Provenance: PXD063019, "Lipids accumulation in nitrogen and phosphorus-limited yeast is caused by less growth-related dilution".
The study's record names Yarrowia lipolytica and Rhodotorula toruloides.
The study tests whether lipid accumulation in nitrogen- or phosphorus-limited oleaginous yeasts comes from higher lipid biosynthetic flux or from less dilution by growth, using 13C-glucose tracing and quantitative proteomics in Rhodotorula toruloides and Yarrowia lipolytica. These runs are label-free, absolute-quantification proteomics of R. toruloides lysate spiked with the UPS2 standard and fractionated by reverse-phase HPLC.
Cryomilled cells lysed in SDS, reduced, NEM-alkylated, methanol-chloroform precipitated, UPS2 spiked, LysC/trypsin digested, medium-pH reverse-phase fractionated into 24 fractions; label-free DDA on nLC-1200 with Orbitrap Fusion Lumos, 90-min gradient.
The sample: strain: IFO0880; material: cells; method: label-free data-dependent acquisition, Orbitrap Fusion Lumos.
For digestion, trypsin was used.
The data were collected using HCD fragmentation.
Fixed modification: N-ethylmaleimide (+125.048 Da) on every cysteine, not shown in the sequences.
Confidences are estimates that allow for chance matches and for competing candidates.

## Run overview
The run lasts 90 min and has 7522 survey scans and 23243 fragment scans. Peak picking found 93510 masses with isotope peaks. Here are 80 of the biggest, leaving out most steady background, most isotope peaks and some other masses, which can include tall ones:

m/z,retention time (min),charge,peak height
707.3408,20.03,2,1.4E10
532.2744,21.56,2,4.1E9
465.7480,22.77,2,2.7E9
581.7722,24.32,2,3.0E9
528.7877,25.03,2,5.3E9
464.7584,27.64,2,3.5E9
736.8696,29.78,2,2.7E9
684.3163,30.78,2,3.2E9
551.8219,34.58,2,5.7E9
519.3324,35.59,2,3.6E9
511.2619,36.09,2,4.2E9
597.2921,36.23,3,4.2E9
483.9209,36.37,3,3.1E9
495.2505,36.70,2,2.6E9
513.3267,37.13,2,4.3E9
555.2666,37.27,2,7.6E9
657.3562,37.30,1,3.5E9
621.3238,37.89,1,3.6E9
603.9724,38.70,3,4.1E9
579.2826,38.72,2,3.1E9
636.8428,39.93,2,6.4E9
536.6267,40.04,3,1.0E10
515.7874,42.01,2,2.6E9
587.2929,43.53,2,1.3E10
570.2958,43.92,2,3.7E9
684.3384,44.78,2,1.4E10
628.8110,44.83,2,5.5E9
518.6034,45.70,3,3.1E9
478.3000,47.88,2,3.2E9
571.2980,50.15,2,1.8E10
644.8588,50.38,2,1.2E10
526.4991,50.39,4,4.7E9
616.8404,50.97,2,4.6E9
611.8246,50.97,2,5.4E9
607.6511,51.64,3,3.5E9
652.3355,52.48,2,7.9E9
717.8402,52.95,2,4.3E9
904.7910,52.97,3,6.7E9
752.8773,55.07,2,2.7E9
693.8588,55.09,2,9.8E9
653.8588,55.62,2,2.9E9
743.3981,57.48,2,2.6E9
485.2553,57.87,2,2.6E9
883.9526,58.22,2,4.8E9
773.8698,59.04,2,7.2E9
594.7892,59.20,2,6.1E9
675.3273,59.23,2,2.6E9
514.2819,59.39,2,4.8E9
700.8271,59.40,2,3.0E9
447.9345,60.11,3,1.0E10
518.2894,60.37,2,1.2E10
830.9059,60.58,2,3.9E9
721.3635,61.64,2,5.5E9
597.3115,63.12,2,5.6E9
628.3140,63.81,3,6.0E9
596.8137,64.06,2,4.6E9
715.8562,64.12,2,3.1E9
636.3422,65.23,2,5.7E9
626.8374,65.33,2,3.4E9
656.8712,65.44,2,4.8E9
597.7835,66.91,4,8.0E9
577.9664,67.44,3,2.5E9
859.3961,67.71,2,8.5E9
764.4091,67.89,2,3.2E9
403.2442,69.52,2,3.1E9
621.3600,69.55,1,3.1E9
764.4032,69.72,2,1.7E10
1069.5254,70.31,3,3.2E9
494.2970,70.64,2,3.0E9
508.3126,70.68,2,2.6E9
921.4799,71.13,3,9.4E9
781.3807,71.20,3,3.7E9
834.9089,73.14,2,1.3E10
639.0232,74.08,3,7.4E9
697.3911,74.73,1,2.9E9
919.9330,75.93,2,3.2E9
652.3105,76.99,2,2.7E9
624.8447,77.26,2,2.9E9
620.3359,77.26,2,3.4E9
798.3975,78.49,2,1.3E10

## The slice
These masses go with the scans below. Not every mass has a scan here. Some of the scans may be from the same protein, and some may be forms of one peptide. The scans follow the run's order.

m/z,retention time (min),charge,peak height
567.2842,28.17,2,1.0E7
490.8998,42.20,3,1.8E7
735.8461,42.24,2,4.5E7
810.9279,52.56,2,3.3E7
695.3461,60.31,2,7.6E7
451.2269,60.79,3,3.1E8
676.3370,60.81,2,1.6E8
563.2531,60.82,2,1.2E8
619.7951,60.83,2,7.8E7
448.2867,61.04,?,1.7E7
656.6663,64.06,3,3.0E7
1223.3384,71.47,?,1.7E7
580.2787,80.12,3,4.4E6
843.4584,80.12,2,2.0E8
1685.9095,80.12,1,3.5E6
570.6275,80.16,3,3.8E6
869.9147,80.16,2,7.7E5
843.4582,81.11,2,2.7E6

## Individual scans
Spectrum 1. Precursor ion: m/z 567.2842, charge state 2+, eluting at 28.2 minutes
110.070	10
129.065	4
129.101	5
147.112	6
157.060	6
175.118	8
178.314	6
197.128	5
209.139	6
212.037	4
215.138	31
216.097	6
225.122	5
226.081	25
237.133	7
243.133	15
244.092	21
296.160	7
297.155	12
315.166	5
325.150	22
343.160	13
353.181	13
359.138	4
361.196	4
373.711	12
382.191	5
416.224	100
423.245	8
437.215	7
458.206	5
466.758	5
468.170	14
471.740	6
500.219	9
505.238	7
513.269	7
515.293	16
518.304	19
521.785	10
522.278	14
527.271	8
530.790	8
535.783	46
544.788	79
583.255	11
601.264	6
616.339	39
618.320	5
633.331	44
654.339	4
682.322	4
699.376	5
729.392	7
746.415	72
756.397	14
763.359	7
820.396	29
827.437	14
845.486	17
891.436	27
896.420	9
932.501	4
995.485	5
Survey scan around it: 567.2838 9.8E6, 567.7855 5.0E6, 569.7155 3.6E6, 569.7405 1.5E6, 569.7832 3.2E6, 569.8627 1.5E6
Best match: ELAGM[Oxidation]TVPSGR
Confidence: 99%
Protein: Nuclear distribution protein PAC1 (PAC1, A0A511KGR0)
Peaks accounted for:
416.224	y4
616.339	y6
215.138	a2
820.396	y8
891.436	y9
515.293	y5
243.133	b2
756.397	y8-CH4SO
827.437	y9-CH4SO
353.181	b4-H2O
500.219	b5-H2O
175.118	y1
437.215	y9-H2O²⁺
296.160	b3-H2O
601.264	b6-H2O
699.376	y7-CH4SO
225.122	b2-H2O
382.191	y7²⁺
654.339	b7-CH4SO

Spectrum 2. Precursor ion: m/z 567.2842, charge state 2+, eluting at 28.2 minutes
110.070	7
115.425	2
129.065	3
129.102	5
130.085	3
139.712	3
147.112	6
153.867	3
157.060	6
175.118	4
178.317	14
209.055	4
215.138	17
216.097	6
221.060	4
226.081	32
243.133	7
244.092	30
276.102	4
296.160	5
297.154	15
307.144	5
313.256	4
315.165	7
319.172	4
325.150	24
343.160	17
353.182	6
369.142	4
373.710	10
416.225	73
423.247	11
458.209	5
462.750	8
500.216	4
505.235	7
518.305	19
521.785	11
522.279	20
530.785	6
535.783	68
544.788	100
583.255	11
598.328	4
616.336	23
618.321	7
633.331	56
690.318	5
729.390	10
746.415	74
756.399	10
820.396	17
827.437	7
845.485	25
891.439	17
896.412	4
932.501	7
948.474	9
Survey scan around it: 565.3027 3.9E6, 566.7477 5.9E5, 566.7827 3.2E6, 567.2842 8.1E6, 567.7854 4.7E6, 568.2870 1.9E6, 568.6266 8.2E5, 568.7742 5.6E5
Same precursor as scan 1 and at about the same time. Shared peaks include that scan's b2, y1, y4, y6, y8 and y9.
Best match: ELAGM[Oxidation]TVPSGR
Confidence: 99%
Protein: Nuclear distribution protein PAC1 (PAC1, A0A511KGR0)
Peaks accounted for:
416.225	y4
616.336	y6
820.396	y8
215.138	a2
891.439	y9
756.399	y8-CH4SO
827.437	y9-CH4SO
243.133	b2
353.182	b4-H2O
296.160	b3-H2O
500.216	b5-H2O
598.328	y6-H2O
319.172	y3
175.118	y1
276.102	internal-AGM[Oxidation]

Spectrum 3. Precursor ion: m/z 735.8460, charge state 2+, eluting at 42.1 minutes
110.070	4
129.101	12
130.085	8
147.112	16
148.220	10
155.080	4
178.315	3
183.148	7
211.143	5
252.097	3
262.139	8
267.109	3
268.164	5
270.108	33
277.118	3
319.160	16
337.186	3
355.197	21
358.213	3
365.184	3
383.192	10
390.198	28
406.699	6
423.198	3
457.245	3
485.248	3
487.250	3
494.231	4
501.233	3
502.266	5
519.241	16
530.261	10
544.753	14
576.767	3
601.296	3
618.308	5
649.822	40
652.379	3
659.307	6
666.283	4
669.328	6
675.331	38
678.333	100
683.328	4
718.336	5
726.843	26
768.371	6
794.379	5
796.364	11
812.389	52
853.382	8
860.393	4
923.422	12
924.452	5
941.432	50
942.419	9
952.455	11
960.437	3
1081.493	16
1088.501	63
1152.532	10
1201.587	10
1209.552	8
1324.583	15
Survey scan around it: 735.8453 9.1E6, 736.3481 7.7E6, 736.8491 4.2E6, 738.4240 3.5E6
Best match: DGPLFEHGVEAGDK
Confidence: 99%
Protein: dolichyl-phosphate-mannose--protein mannosyltransferase (FGENESH: predicted gene_1.351, A0A0K3C7N4)
Peaks accounted for:
678.333	y13²⁺
1088.501	y10
812.389	y8
941.432	y9
649.822	y12²⁺
675.331	y7
270.108	b3
390.198	y4
726.843	prec-H2O²⁺
355.197	a4
319.160	y3
147.112	y1
1081.493	b10
519.241	y5
1324.583	b13
544.753	y10²⁺
923.422	y9-H2O
129.101	y1-H2O
796.364	b7
952.455	b9
1152.532	b11
1201.587	y11
383.192	b4
530.261	b5
262.139	y2
1209.552	b12
130.085	y1-NH3
853.382	b8
183.148	internal-PL-CO
659.307	b6
768.371	a7
669.328	y13-H2O²⁺
406.699	y8²⁺
618.308	y6
268.164	internal-GPL
211.143	internal-PL
794.379	y8-H2O
502.266	a5
924.452	a9
155.080	internal-GP
110.070	imm H
252.097	b3-H2O
365.184	b4-H2O
576.767	b11²⁺
501.233	y5-H2O
277.118	internal-FE
267.109	internal-EH
358.213	internal-PLF
423.198	internal-EHGV
601.296	y11²⁺

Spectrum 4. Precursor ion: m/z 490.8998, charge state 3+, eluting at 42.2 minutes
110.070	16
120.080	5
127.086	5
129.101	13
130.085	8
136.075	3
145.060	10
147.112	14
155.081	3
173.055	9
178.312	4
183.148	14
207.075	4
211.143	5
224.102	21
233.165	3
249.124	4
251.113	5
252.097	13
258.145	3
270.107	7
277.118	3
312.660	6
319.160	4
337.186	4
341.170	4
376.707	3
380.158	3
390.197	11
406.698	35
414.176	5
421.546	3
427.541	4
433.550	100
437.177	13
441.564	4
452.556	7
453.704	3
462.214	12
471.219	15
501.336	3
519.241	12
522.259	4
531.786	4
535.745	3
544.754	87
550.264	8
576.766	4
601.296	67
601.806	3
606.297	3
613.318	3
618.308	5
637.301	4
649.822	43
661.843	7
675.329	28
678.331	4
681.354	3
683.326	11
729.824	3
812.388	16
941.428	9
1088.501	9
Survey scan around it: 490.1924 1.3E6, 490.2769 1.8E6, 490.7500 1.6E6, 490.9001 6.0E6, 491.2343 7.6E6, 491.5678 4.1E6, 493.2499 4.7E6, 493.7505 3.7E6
The same neutral mass as scan 3, in a different charge state and at about the same time. Recurring here: that scan's y8, y8²⁺, y9, y10, y10²⁺, y11²⁺, y12²⁺ and y13²⁺.
Best match: DGPLFEHGVEAGDK
Confidence: 99%
Protein: dolichyl-phosphate-mannose--protein mannosyltransferase (FGENESH: predicted gene_1.351, A0A0K3C7N4)
Peaks accounted for:
433.550	y12³⁺
544.754	y10²⁺
601.296	y11²⁺
649.822	y12²⁺
406.698	y8²⁺
675.329	y7
812.388	y8
110.070	imm H
471.219	y9²⁺
147.112	y1
183.148	internal-PL-CO
129.101	y1-H2O
252.097	b3-H2O
519.241	y5
462.214	y9-H2O²⁺
390.197	y4
145.060	a2
173.055	b2
941.428	y9
1088.501	y10
130.085	y1-NH3
270.107	b3
452.556	y13³⁺
120.080	imm F
414.176	internal-FEH
211.143	internal-PL
618.308	y6
127.086	internal-GP-CO
319.160	y3
678.331	y13²⁺
249.124	internal-FE-CO
576.766	b11²⁺
535.745	y10-H2O²⁺
155.081	internal-GP
277.118	internal-FE

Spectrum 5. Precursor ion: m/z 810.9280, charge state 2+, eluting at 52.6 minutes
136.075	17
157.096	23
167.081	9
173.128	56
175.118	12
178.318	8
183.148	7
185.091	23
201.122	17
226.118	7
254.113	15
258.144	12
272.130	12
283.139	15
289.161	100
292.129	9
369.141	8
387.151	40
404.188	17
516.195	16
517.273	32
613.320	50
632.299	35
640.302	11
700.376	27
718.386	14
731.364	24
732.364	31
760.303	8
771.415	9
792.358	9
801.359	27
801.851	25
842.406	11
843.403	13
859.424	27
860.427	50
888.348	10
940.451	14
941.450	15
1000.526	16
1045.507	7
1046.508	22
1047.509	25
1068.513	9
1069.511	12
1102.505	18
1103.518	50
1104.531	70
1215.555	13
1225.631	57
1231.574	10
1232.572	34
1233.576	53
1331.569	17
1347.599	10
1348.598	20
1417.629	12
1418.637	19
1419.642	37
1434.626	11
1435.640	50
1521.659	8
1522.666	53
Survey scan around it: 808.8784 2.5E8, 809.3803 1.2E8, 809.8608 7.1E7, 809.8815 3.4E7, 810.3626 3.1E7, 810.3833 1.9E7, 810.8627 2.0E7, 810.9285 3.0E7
Best match: NAPLPQTQAPPSFPR
Confidence: 90%
Protein: Uncharacterized protein (FGENESH: predicted gene_6.70, A0A0K3CFG6)
Peaks accounted for:
1225.631	y11
613.320	y11²⁺
700.376	y6
1000.526	y9
283.139	b3
718.386	y13²⁺
175.118	y1
771.415	y7

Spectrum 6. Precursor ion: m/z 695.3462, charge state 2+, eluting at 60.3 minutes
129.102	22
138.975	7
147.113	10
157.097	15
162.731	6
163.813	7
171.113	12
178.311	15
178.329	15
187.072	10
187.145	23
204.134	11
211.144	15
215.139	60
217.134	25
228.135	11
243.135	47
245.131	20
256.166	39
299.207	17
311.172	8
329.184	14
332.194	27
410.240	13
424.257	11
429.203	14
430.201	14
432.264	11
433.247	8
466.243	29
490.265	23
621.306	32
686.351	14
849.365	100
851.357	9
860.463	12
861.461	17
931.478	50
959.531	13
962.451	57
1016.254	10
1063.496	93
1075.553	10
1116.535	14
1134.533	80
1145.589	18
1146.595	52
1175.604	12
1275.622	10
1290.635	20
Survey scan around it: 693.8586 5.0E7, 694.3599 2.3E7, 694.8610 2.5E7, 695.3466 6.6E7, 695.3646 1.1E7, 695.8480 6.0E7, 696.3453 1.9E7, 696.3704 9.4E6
Best match: VGVATLCMGTGAGK
Confidence: 99%
Protein: a variant or close relative of Nuclear distribution protein PAC1 (PAC1, A0A511KGR0)
Peaks accounted for:
849.365	y8
1063.496	y10
1134.533	y11
215.139	internal-TL
962.451	y9
256.166	b3
621.306	y7
332.194	y4
187.145	internal-TL-CO
490.265	y6
129.102	a2
1290.635	y13
157.097	b2
329.184	internal-GVAT
1116.535	y11-H2O
686.351	prec-H2O²⁺
410.240	b5-H2O
171.113	internal-VA
228.135	internal-GVA
204.134	y2
147.113	y1
433.247	y5

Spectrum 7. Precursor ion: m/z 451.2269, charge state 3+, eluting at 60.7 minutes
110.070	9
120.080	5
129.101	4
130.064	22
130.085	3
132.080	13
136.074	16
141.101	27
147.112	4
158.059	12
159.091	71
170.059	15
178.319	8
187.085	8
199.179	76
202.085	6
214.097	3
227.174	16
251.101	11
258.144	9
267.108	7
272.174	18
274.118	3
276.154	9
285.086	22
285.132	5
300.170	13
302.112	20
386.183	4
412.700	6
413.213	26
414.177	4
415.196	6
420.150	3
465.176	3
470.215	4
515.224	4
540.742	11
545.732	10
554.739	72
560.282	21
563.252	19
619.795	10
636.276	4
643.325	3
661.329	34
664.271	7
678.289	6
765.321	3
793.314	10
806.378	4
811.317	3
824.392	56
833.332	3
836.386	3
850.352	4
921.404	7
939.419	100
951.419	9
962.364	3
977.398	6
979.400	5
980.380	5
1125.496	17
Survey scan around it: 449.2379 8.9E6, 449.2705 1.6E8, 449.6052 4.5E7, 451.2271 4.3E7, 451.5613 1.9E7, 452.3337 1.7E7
Best match: ILWDYTFHEK
Confidence: 99%
Protein: Actin-related protein 2 (FGENESH: predicted gene_11.37, A0A0K3CMH8)
Peaks accounted for:
939.419	y7
199.179	a2
554.739	y8-NH3²⁺
159.091	imm W
824.392	y6
661.329	y5
413.213	y3
560.282	y4
302.112	internal-WD
563.252	y8²⁺
272.174	internal-LW-CO
1125.496	y8
227.174	b2
136.074	imm Y
300.170	internal-LW
619.795	y9²⁺
110.070	imm H
276.154	y2
258.144	y2-H2O
921.404	y7-H2O
267.108	internal-HE
415.196	internal-LWD
412.700	y6²⁺
120.080	imm F
285.132	internal-FH
129.101	y1-H2O
414.177	internal-FHE
147.112	y1
515.224	internal-TFHE
386.183	internal-TFH
470.215	y7²⁺
806.378	y6-H2O
274.118	internal-WD-CO
465.176	internal-WDY
130.085	y1-NH3
643.325	y5-H2O

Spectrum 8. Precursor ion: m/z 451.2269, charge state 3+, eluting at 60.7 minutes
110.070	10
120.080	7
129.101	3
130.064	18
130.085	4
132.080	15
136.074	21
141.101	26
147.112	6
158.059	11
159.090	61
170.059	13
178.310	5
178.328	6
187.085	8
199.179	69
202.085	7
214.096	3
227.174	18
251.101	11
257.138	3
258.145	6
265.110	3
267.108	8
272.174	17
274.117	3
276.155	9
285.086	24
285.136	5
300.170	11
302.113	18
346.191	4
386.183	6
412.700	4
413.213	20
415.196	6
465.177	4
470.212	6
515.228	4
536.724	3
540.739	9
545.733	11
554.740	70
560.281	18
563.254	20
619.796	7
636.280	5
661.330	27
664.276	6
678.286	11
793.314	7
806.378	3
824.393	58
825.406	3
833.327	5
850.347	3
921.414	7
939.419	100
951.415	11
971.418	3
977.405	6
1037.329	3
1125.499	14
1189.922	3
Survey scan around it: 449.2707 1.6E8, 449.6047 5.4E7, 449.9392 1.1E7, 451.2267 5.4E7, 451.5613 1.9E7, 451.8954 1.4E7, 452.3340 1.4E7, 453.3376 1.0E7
The same precursor as scan 7 and at about the same time. Shared peaks include that scan's y5, y6, y6²⁺, y7, y7²⁺, y8, y8²⁺ and y9²⁺.
Best match: ILWDYTFHEK
Confidence: 99%
Protein: Actin-related protein 2 (FGENESH: predicted gene_11.37, A0A0K3CMH8)
Peaks accounted for:
939.419	y7
554.740	y8-NH3²⁺
199.179	a2
159.090	imm W
824.393	y6
661.330	y5
136.074	imm Y
563.254	y8²⁺
413.213	y3
302.113	internal-WD
560.281	y4
227.174	b2
272.174	internal-LW-CO
1125.499	y8
300.170	internal-LW
110.070	imm H
276.155	y2
267.108	internal-HE
619.796	y9²⁺
120.080	imm F
921.414	y7-H2O
415.196	internal-LWD
470.212	y7²⁺
386.183	internal-TFH
147.112	y1
258.145	y2-H2O
285.136	internal-FH
412.700	y6²⁺
515.228	internal-TFHE
465.177	internal-WDY
130.085	y1-NH3
806.378	y6-H2O
274.117	internal-WD-CO
257.138	internal-FH-CO
129.101	y1-H2O

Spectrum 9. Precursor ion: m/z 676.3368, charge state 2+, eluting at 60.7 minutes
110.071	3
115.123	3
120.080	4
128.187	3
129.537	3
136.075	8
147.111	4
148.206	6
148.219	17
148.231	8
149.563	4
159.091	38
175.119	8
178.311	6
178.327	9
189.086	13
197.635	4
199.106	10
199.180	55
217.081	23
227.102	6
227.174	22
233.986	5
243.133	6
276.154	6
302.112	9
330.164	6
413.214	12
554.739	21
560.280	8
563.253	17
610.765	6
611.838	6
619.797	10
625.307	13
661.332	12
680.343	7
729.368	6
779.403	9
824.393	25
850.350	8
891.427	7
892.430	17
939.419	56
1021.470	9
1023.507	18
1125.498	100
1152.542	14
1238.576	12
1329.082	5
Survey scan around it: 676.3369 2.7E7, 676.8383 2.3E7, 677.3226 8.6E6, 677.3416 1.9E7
Same neutral mass as scan 7, in a different charge state and at about the same time. Shared peaks include that scan's y3, y4, y5, y6, y7, y8, y8²⁺ and y9²⁺.
Best match: ILWDYTFHEK
Confidence: 99%
Protein: Actin-related protein 2 (FGENESH: predicted gene_11.37, A0A0K3CMH8)
Peaks accounted for:
1125.498	y8
939.419	y7
199.180	a2
159.091	imm W
824.393	y6
227.174	b2
554.739	y8-NH3²⁺
563.253	y8²⁺
661.332	y5
413.214	y3
1238.576	y9
619.797	y9²⁺
302.112	internal-WD
136.075	imm Y
560.280	y4
276.154	y2
120.080	imm F
147.111	y1
110.071	imm H

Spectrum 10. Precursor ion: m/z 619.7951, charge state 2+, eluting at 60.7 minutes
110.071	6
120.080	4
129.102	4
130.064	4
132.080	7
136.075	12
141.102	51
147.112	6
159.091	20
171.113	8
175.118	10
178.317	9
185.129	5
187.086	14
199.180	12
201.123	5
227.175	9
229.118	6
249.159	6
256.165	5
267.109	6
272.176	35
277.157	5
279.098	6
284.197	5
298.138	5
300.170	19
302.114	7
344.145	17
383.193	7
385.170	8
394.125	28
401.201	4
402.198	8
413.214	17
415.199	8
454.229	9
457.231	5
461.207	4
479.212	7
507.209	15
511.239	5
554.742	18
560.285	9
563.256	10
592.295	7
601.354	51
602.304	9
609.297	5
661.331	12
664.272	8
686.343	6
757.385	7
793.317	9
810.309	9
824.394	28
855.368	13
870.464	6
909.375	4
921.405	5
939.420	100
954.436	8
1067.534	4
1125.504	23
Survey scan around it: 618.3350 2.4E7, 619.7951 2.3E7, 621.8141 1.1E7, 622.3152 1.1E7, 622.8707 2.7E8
Compared with scan 7, this peptide measures about 113.08 Da lighter. The two peak together, so the shorter may have broken off the longer in the ion source. The peaks in common include scan 7's y1, y3, y4, y5, y6, y7, y8 and y8²⁺.
Best match: LWDYTFHEK
Confidence: 99%
Protein: Actin-related protein 2 (FGENESH: predicted gene_11.37, A0A0K3CMH8)
Peaks accounted for:
939.420	y7
272.176	a2
824.394	y6
1125.504	y8
159.091	imm W
300.170	b2
554.742	y8-NH3²⁺
413.214	y3
661.331	y5
136.075	imm Y
563.256	y8²⁺
560.285	y4
415.199	b3
302.114	internal-WD
110.071	imm H
267.109	internal-HE
147.112	y1
279.098	internal-DY
921.405	y7-H2O
461.207	y7-H2O²⁺
120.080	imm F
129.102	y1-H2O

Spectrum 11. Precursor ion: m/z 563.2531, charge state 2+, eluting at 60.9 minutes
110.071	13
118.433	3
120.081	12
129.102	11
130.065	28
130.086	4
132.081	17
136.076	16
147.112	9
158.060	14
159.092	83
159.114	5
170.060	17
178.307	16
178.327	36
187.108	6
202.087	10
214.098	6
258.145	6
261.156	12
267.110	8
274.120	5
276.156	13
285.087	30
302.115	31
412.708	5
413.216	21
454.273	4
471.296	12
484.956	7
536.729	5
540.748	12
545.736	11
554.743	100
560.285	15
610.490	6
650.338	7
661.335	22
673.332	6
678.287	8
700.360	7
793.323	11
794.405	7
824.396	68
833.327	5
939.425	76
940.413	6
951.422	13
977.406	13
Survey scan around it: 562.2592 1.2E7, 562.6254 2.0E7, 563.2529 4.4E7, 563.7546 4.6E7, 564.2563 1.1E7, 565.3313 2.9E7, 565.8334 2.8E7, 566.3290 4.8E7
Compared with scan 10, this peptide measures about 113.08 Da lighter. The two peak together, so the shorter may have broken off the longer in the ion source. The peaks in common include that scan's y1, y3, y4, y5, y6 and y7. Shifted by that mass: scan 10's b3 to 302.115 (b2 here).
Best match: WDYTFHEK
Confidence: 99%
Protein: Actin-related protein 2 (FGENESH: predicted gene_11.37, A0A0K3CMH8)
Peaks accounted for:
554.743	prec-NH3²⁺
159.092	imm W
939.425	y7
824.396	y6
302.115	b2
661.335	y5
413.216	y3
136.076	imm Y
560.285	y4
276.156	y2
110.071	imm H
120.081	imm F
129.102	y1-H2O
147.112	y1
267.110	internal-HE
258.145	y2-H2O
274.120	a2
130.086	y1-NH3

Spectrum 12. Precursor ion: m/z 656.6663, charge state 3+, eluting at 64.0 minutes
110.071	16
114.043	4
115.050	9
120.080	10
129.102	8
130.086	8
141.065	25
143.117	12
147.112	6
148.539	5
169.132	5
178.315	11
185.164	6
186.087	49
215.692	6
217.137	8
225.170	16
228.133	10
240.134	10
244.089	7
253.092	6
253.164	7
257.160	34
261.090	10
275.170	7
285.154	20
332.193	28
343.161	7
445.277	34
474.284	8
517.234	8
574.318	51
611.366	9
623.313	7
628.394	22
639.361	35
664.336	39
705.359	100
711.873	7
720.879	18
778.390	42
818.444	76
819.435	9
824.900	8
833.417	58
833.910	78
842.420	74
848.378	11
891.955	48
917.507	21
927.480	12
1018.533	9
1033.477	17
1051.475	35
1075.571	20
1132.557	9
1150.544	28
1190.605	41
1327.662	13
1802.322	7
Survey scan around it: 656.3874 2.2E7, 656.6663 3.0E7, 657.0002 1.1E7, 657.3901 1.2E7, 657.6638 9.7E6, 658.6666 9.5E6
Best match: GGAVQDIHN[Deamidated]GTVLMELGGAK
Confidence: 98%
Protein: Nuclear distribution protein PAC1 (PAC1, A0A511KGR0)
Peaks accounted for:
705.359	y7
833.910	y16-NH3²⁺
818.444	y8
842.420	y16²⁺
833.417	y16-H2O²⁺
574.318	y6
186.087	b3
891.955	y17²⁺
778.390	b8
1190.605	y12
664.336	y13²⁺
1051.475	b11
257.160	y3-H2O
445.277	y5
1150.544	b12
332.193	y4
917.507	y9
285.154	b4
1075.571	y11
720.879	y14²⁺
1033.477	b11-H2O
110.071	imm H
1327.662	y13
927.480	y18²⁺
261.090	internal-ME
228.133	internal-VQ
115.050	b2
129.102	y1-H2O
130.086	y1-NH3
517.234	b11-H2O²⁺
275.170	y3
343.161	internal-VQD
623.313	b7-H2O
711.873	y14-H2O²⁺
147.112	y1
253.092	internal-HN[Deamidated]

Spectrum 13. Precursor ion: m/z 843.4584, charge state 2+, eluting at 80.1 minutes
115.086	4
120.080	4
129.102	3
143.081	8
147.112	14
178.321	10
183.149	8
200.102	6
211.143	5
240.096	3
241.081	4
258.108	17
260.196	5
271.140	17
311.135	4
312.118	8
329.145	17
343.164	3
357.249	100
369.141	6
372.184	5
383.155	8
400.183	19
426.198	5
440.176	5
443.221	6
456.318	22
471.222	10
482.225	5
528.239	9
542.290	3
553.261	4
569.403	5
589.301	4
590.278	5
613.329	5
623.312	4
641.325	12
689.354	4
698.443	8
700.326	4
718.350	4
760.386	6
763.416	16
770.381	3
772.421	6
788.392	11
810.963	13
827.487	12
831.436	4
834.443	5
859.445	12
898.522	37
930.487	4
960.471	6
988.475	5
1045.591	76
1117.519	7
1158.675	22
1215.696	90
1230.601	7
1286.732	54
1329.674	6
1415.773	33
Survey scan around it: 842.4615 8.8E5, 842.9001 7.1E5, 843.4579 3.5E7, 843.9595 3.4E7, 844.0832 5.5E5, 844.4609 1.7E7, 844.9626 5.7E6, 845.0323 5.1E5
Best match: AAQEAGLFAEEIVPIK
Confidence: 99%
Protein: Nuclear distribution protein PAC1 (PAC1, A0A511KGR0)
Peaks accounted for:
357.249	y3
1215.696	y11
1045.591	y9
1286.732	y12
898.522	y8
1415.773	y13
1158.675	y10
456.318	y4
400.183	b4
271.140	b3
258.108	internal-QE
329.145	internal-AQE
763.416	y14-H2O²⁺
147.112	y1
827.487	y7
641.325	b7
788.392	b8
471.222	b5
528.239	b6
698.443	y6
183.149	internal-PI-CO
143.081	b2
383.155	b4-NH3
1230.601	b12
1117.519	b11
1329.674	b13
200.102	internal-AQ
443.221	a5
772.421	y14²⁺
960.471	a10
569.403	y5
211.143	internal-PI
613.329	a7
260.196	y2
988.475	b10
115.086	a2
311.135	internal-AQE-H2O
120.080	imm F
623.312	b7-H2O
770.381	b8-H2O
240.096	internal-QE-H2O
129.102	y1-H2O

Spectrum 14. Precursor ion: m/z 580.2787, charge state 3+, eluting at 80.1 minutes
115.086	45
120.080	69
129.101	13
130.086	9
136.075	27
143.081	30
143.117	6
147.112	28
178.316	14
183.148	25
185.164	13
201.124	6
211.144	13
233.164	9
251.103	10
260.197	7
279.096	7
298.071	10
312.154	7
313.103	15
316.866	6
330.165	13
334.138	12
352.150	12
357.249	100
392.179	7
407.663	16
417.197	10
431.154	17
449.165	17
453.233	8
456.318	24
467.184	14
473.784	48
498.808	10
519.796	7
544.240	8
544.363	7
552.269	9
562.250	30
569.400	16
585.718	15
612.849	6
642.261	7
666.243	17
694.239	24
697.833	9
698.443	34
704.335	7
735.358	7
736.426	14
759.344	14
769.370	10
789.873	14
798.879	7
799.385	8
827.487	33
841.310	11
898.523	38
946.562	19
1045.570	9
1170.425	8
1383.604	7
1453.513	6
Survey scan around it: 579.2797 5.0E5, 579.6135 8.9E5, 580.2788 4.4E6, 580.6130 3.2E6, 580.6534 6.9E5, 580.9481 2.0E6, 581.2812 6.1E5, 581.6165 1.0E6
Relative to scan 13, this peptide measures about 52.91 Da heavier. Recurring here: that scan's y1, y2, y3, y4, y5, y6, y7 and y8. Moved by the same mass, divided by the ion's charge: scan 13's b7 to 694.239, b8 to 841.310, b11 to 1170.425, y14²⁺ to 798.879.
Best match: AAQEAGLFAEEIVPIK, carrying an iron(III) ion in place of three protons (+52.911 Da) at an undetermined site
Confidence: 90%
Protein: Nuclear distribution protein PAC1 (PAC1, A0A511KGR0)
Peaks accounted for:
357.249	y3
120.080	imm F
115.086	a2
898.523	y8
698.443	y6
827.487	y7
143.081	b2
147.112	y1
183.148	internal-PI-CO
694.239	b7
456.318	y4
666.243	a7
569.400	y5
789.873	y14-H2O²⁺
211.144	internal-PI
129.101	y1-H2O
841.310	b8
130.086	y1-NH3
1170.425	b11
799.385	y14²⁺+i
798.879	y14²⁺
260.197	y2

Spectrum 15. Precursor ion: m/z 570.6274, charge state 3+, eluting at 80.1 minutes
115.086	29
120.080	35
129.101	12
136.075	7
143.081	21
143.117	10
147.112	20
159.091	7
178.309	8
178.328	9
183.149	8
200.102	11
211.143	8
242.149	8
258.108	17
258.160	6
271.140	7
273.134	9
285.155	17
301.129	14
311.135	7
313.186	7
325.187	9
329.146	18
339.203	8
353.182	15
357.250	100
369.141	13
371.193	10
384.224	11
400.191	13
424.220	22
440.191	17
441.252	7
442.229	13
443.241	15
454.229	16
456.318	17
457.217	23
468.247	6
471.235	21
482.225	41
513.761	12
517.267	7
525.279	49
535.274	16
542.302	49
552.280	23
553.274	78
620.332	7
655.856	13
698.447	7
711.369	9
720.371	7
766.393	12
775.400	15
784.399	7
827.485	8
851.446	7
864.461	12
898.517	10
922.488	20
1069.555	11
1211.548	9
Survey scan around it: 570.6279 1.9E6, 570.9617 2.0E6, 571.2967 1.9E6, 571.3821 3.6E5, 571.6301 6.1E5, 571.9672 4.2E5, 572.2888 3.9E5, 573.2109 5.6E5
Against scan 13, the neutral mass is about 23.96 Da heavier. Recurring here: scan 13's b2, b3, b4, y1, y3, y4 and y6. Shifted by that mass, divided by the ion's charge: scan 13's y7 to 851.446, y8 to 922.488, y9 to 1069.555, y14²⁺ to 784.399.
Best match: AAQEAGLFAEEIVPIK, carrying an aluminium ion in place of three protons (+23.958 Da) at an undetermined site
Confidence: 90%
Protein: Nuclear distribution protein PAC1 (PAC1, A0A511KGR0)
Peaks accounted for:
357.250	y3
120.080	imm F
115.086	a2
143.081	b2
147.112	y1
922.488	y8
329.146	internal-AQE
456.318	y4
258.108	internal-EAG
535.274	y9²⁺
775.400	y14-H2O²⁺
655.856	y12²⁺
400.191	b4
129.101	y1-H2O
1069.555	y9
371.193	internal-EAGL
711.369	y13-H2O²⁺
242.149	internal-AGL
720.371	y13²⁺
784.399	y14²⁺
271.140	b3
851.446	y7
311.135	internal-AQE-H2O
698.447	y6
620.332	y11²⁺

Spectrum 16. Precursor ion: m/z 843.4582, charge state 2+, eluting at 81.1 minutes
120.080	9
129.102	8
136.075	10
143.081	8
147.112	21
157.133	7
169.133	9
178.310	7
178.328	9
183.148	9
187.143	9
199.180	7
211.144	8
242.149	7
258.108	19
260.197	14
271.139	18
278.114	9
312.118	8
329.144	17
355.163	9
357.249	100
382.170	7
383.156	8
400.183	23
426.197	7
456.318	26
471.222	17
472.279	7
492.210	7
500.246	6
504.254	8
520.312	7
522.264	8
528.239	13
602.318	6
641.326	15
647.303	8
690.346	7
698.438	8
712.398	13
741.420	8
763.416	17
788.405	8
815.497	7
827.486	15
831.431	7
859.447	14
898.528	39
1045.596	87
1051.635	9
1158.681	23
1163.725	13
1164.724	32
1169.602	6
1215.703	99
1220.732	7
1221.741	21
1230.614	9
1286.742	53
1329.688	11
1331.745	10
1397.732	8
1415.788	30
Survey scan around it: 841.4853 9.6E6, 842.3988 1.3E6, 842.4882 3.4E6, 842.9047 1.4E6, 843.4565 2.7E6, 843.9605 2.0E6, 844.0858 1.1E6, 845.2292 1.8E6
The same precursor as scan 13. Shared peaks include that scan's y6, y7, y8, y9, y10, y11, y12 and y13.
Best match: AAQEAGLFAEEIVPIK
Confidence: 99%
Protein: Nuclear distribution protein PAC1 (PAC1, A0A511KGR0)
Peaks accounted for:
357.249	y3
1215.703	y11
1045.596	y9
1286.742	y12
898.528	y8
1415.788	y13
456.318	y4
400.183	b4
1158.681	y10
147.112	y1
258.108	internal-QE
271.139	b3
329.144	internal-AQE
471.222	b5
763.416	y14-H2O²⁺
827.486	y7
641.326	b7
859.447	b9
260.197	y2
528.239	b6
1329.688	b13
120.080	imm F
183.148	internal-PI-CO
1230.614	b12
143.081	b2
211.144	internal-PI
788.405	b8
698.438	y6
129.102	y1-H2O
383.156	b4-NH3
242.149	internal-AGL
382.170	b4-H2O
500.246	a6

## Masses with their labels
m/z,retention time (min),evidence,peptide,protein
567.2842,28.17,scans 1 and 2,ELAGM[Oxidation]TVPSGR,PAC1
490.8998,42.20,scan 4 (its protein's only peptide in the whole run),DGPLFEHGVEAGDK,dolichyl-phosphate-mannose--protein mannosyltransferase (A0A0K3C7N4) (rests on one peptide)
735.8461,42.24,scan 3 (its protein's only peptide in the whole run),DGPLFEHGVEAGDK,dolichyl-phosphate-mannose--protein mannosyltransferase (A0A0K3C7N4) (rests on one peptide)
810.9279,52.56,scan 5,NAPLPQTQAPPSFPR,Uncharacterized protein (A0A0K3CFG6)
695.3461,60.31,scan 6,VGVATLCMGTGAGK,a variant or close relative of PAC1
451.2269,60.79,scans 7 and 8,ILWDYTFHEK,Actin-related protein 2 (A0A0K3CMH8)
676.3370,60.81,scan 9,ILWDYTFHEK,Actin-related protein 2 (A0A0K3CMH8)
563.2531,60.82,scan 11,WDYTFHEK,Actin-related protein 2 (A0A0K3CMH8)
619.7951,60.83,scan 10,LWDYTFHEK,Actin-related protein 2 (A0A0K3CMH8)
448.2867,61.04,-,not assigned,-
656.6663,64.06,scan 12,GGAVQDIHN[Deamidated]GTVLMELGGAK,PAC1
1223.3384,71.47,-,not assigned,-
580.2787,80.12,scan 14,"AAQEAGLFAEEIVPIK and an iron(III) ion in place of three protons (+52.911 Da), position not fixed by the fragments",PAC1
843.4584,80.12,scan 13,AAQEAGLFAEEIVPIK,PAC1
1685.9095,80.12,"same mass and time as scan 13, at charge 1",AAQEAGLFAEEIVPIK,PAC1
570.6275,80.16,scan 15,"AAQEAGLFAEEIVPIK, carrying an aluminium ion in place of three protons (+23.958 Da) at an undetermined site",PAC1
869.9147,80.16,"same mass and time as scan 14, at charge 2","AAQEAGLFAEEIVPIK plus an iron(III) ion in place of three protons (+52.911 Da), site not determined",PAC1
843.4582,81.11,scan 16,AAQEAGLFAEEIVPIK,PAC1

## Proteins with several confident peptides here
- Scans 1, 2, 6, 12, 13, 14, 15 and 16: 4 peptides of Nuclear distribution protein PAC1 (PAC1, A0A511KGR0) or of its close relatives.
- Scans 7, 8, 9, 10 and 11: 3 peptides of Actin-related protein 2 (FGENESH: predicted gene_11.37, A0A0K3CMH8). These scans cover residues 89-98 of its 394 residues.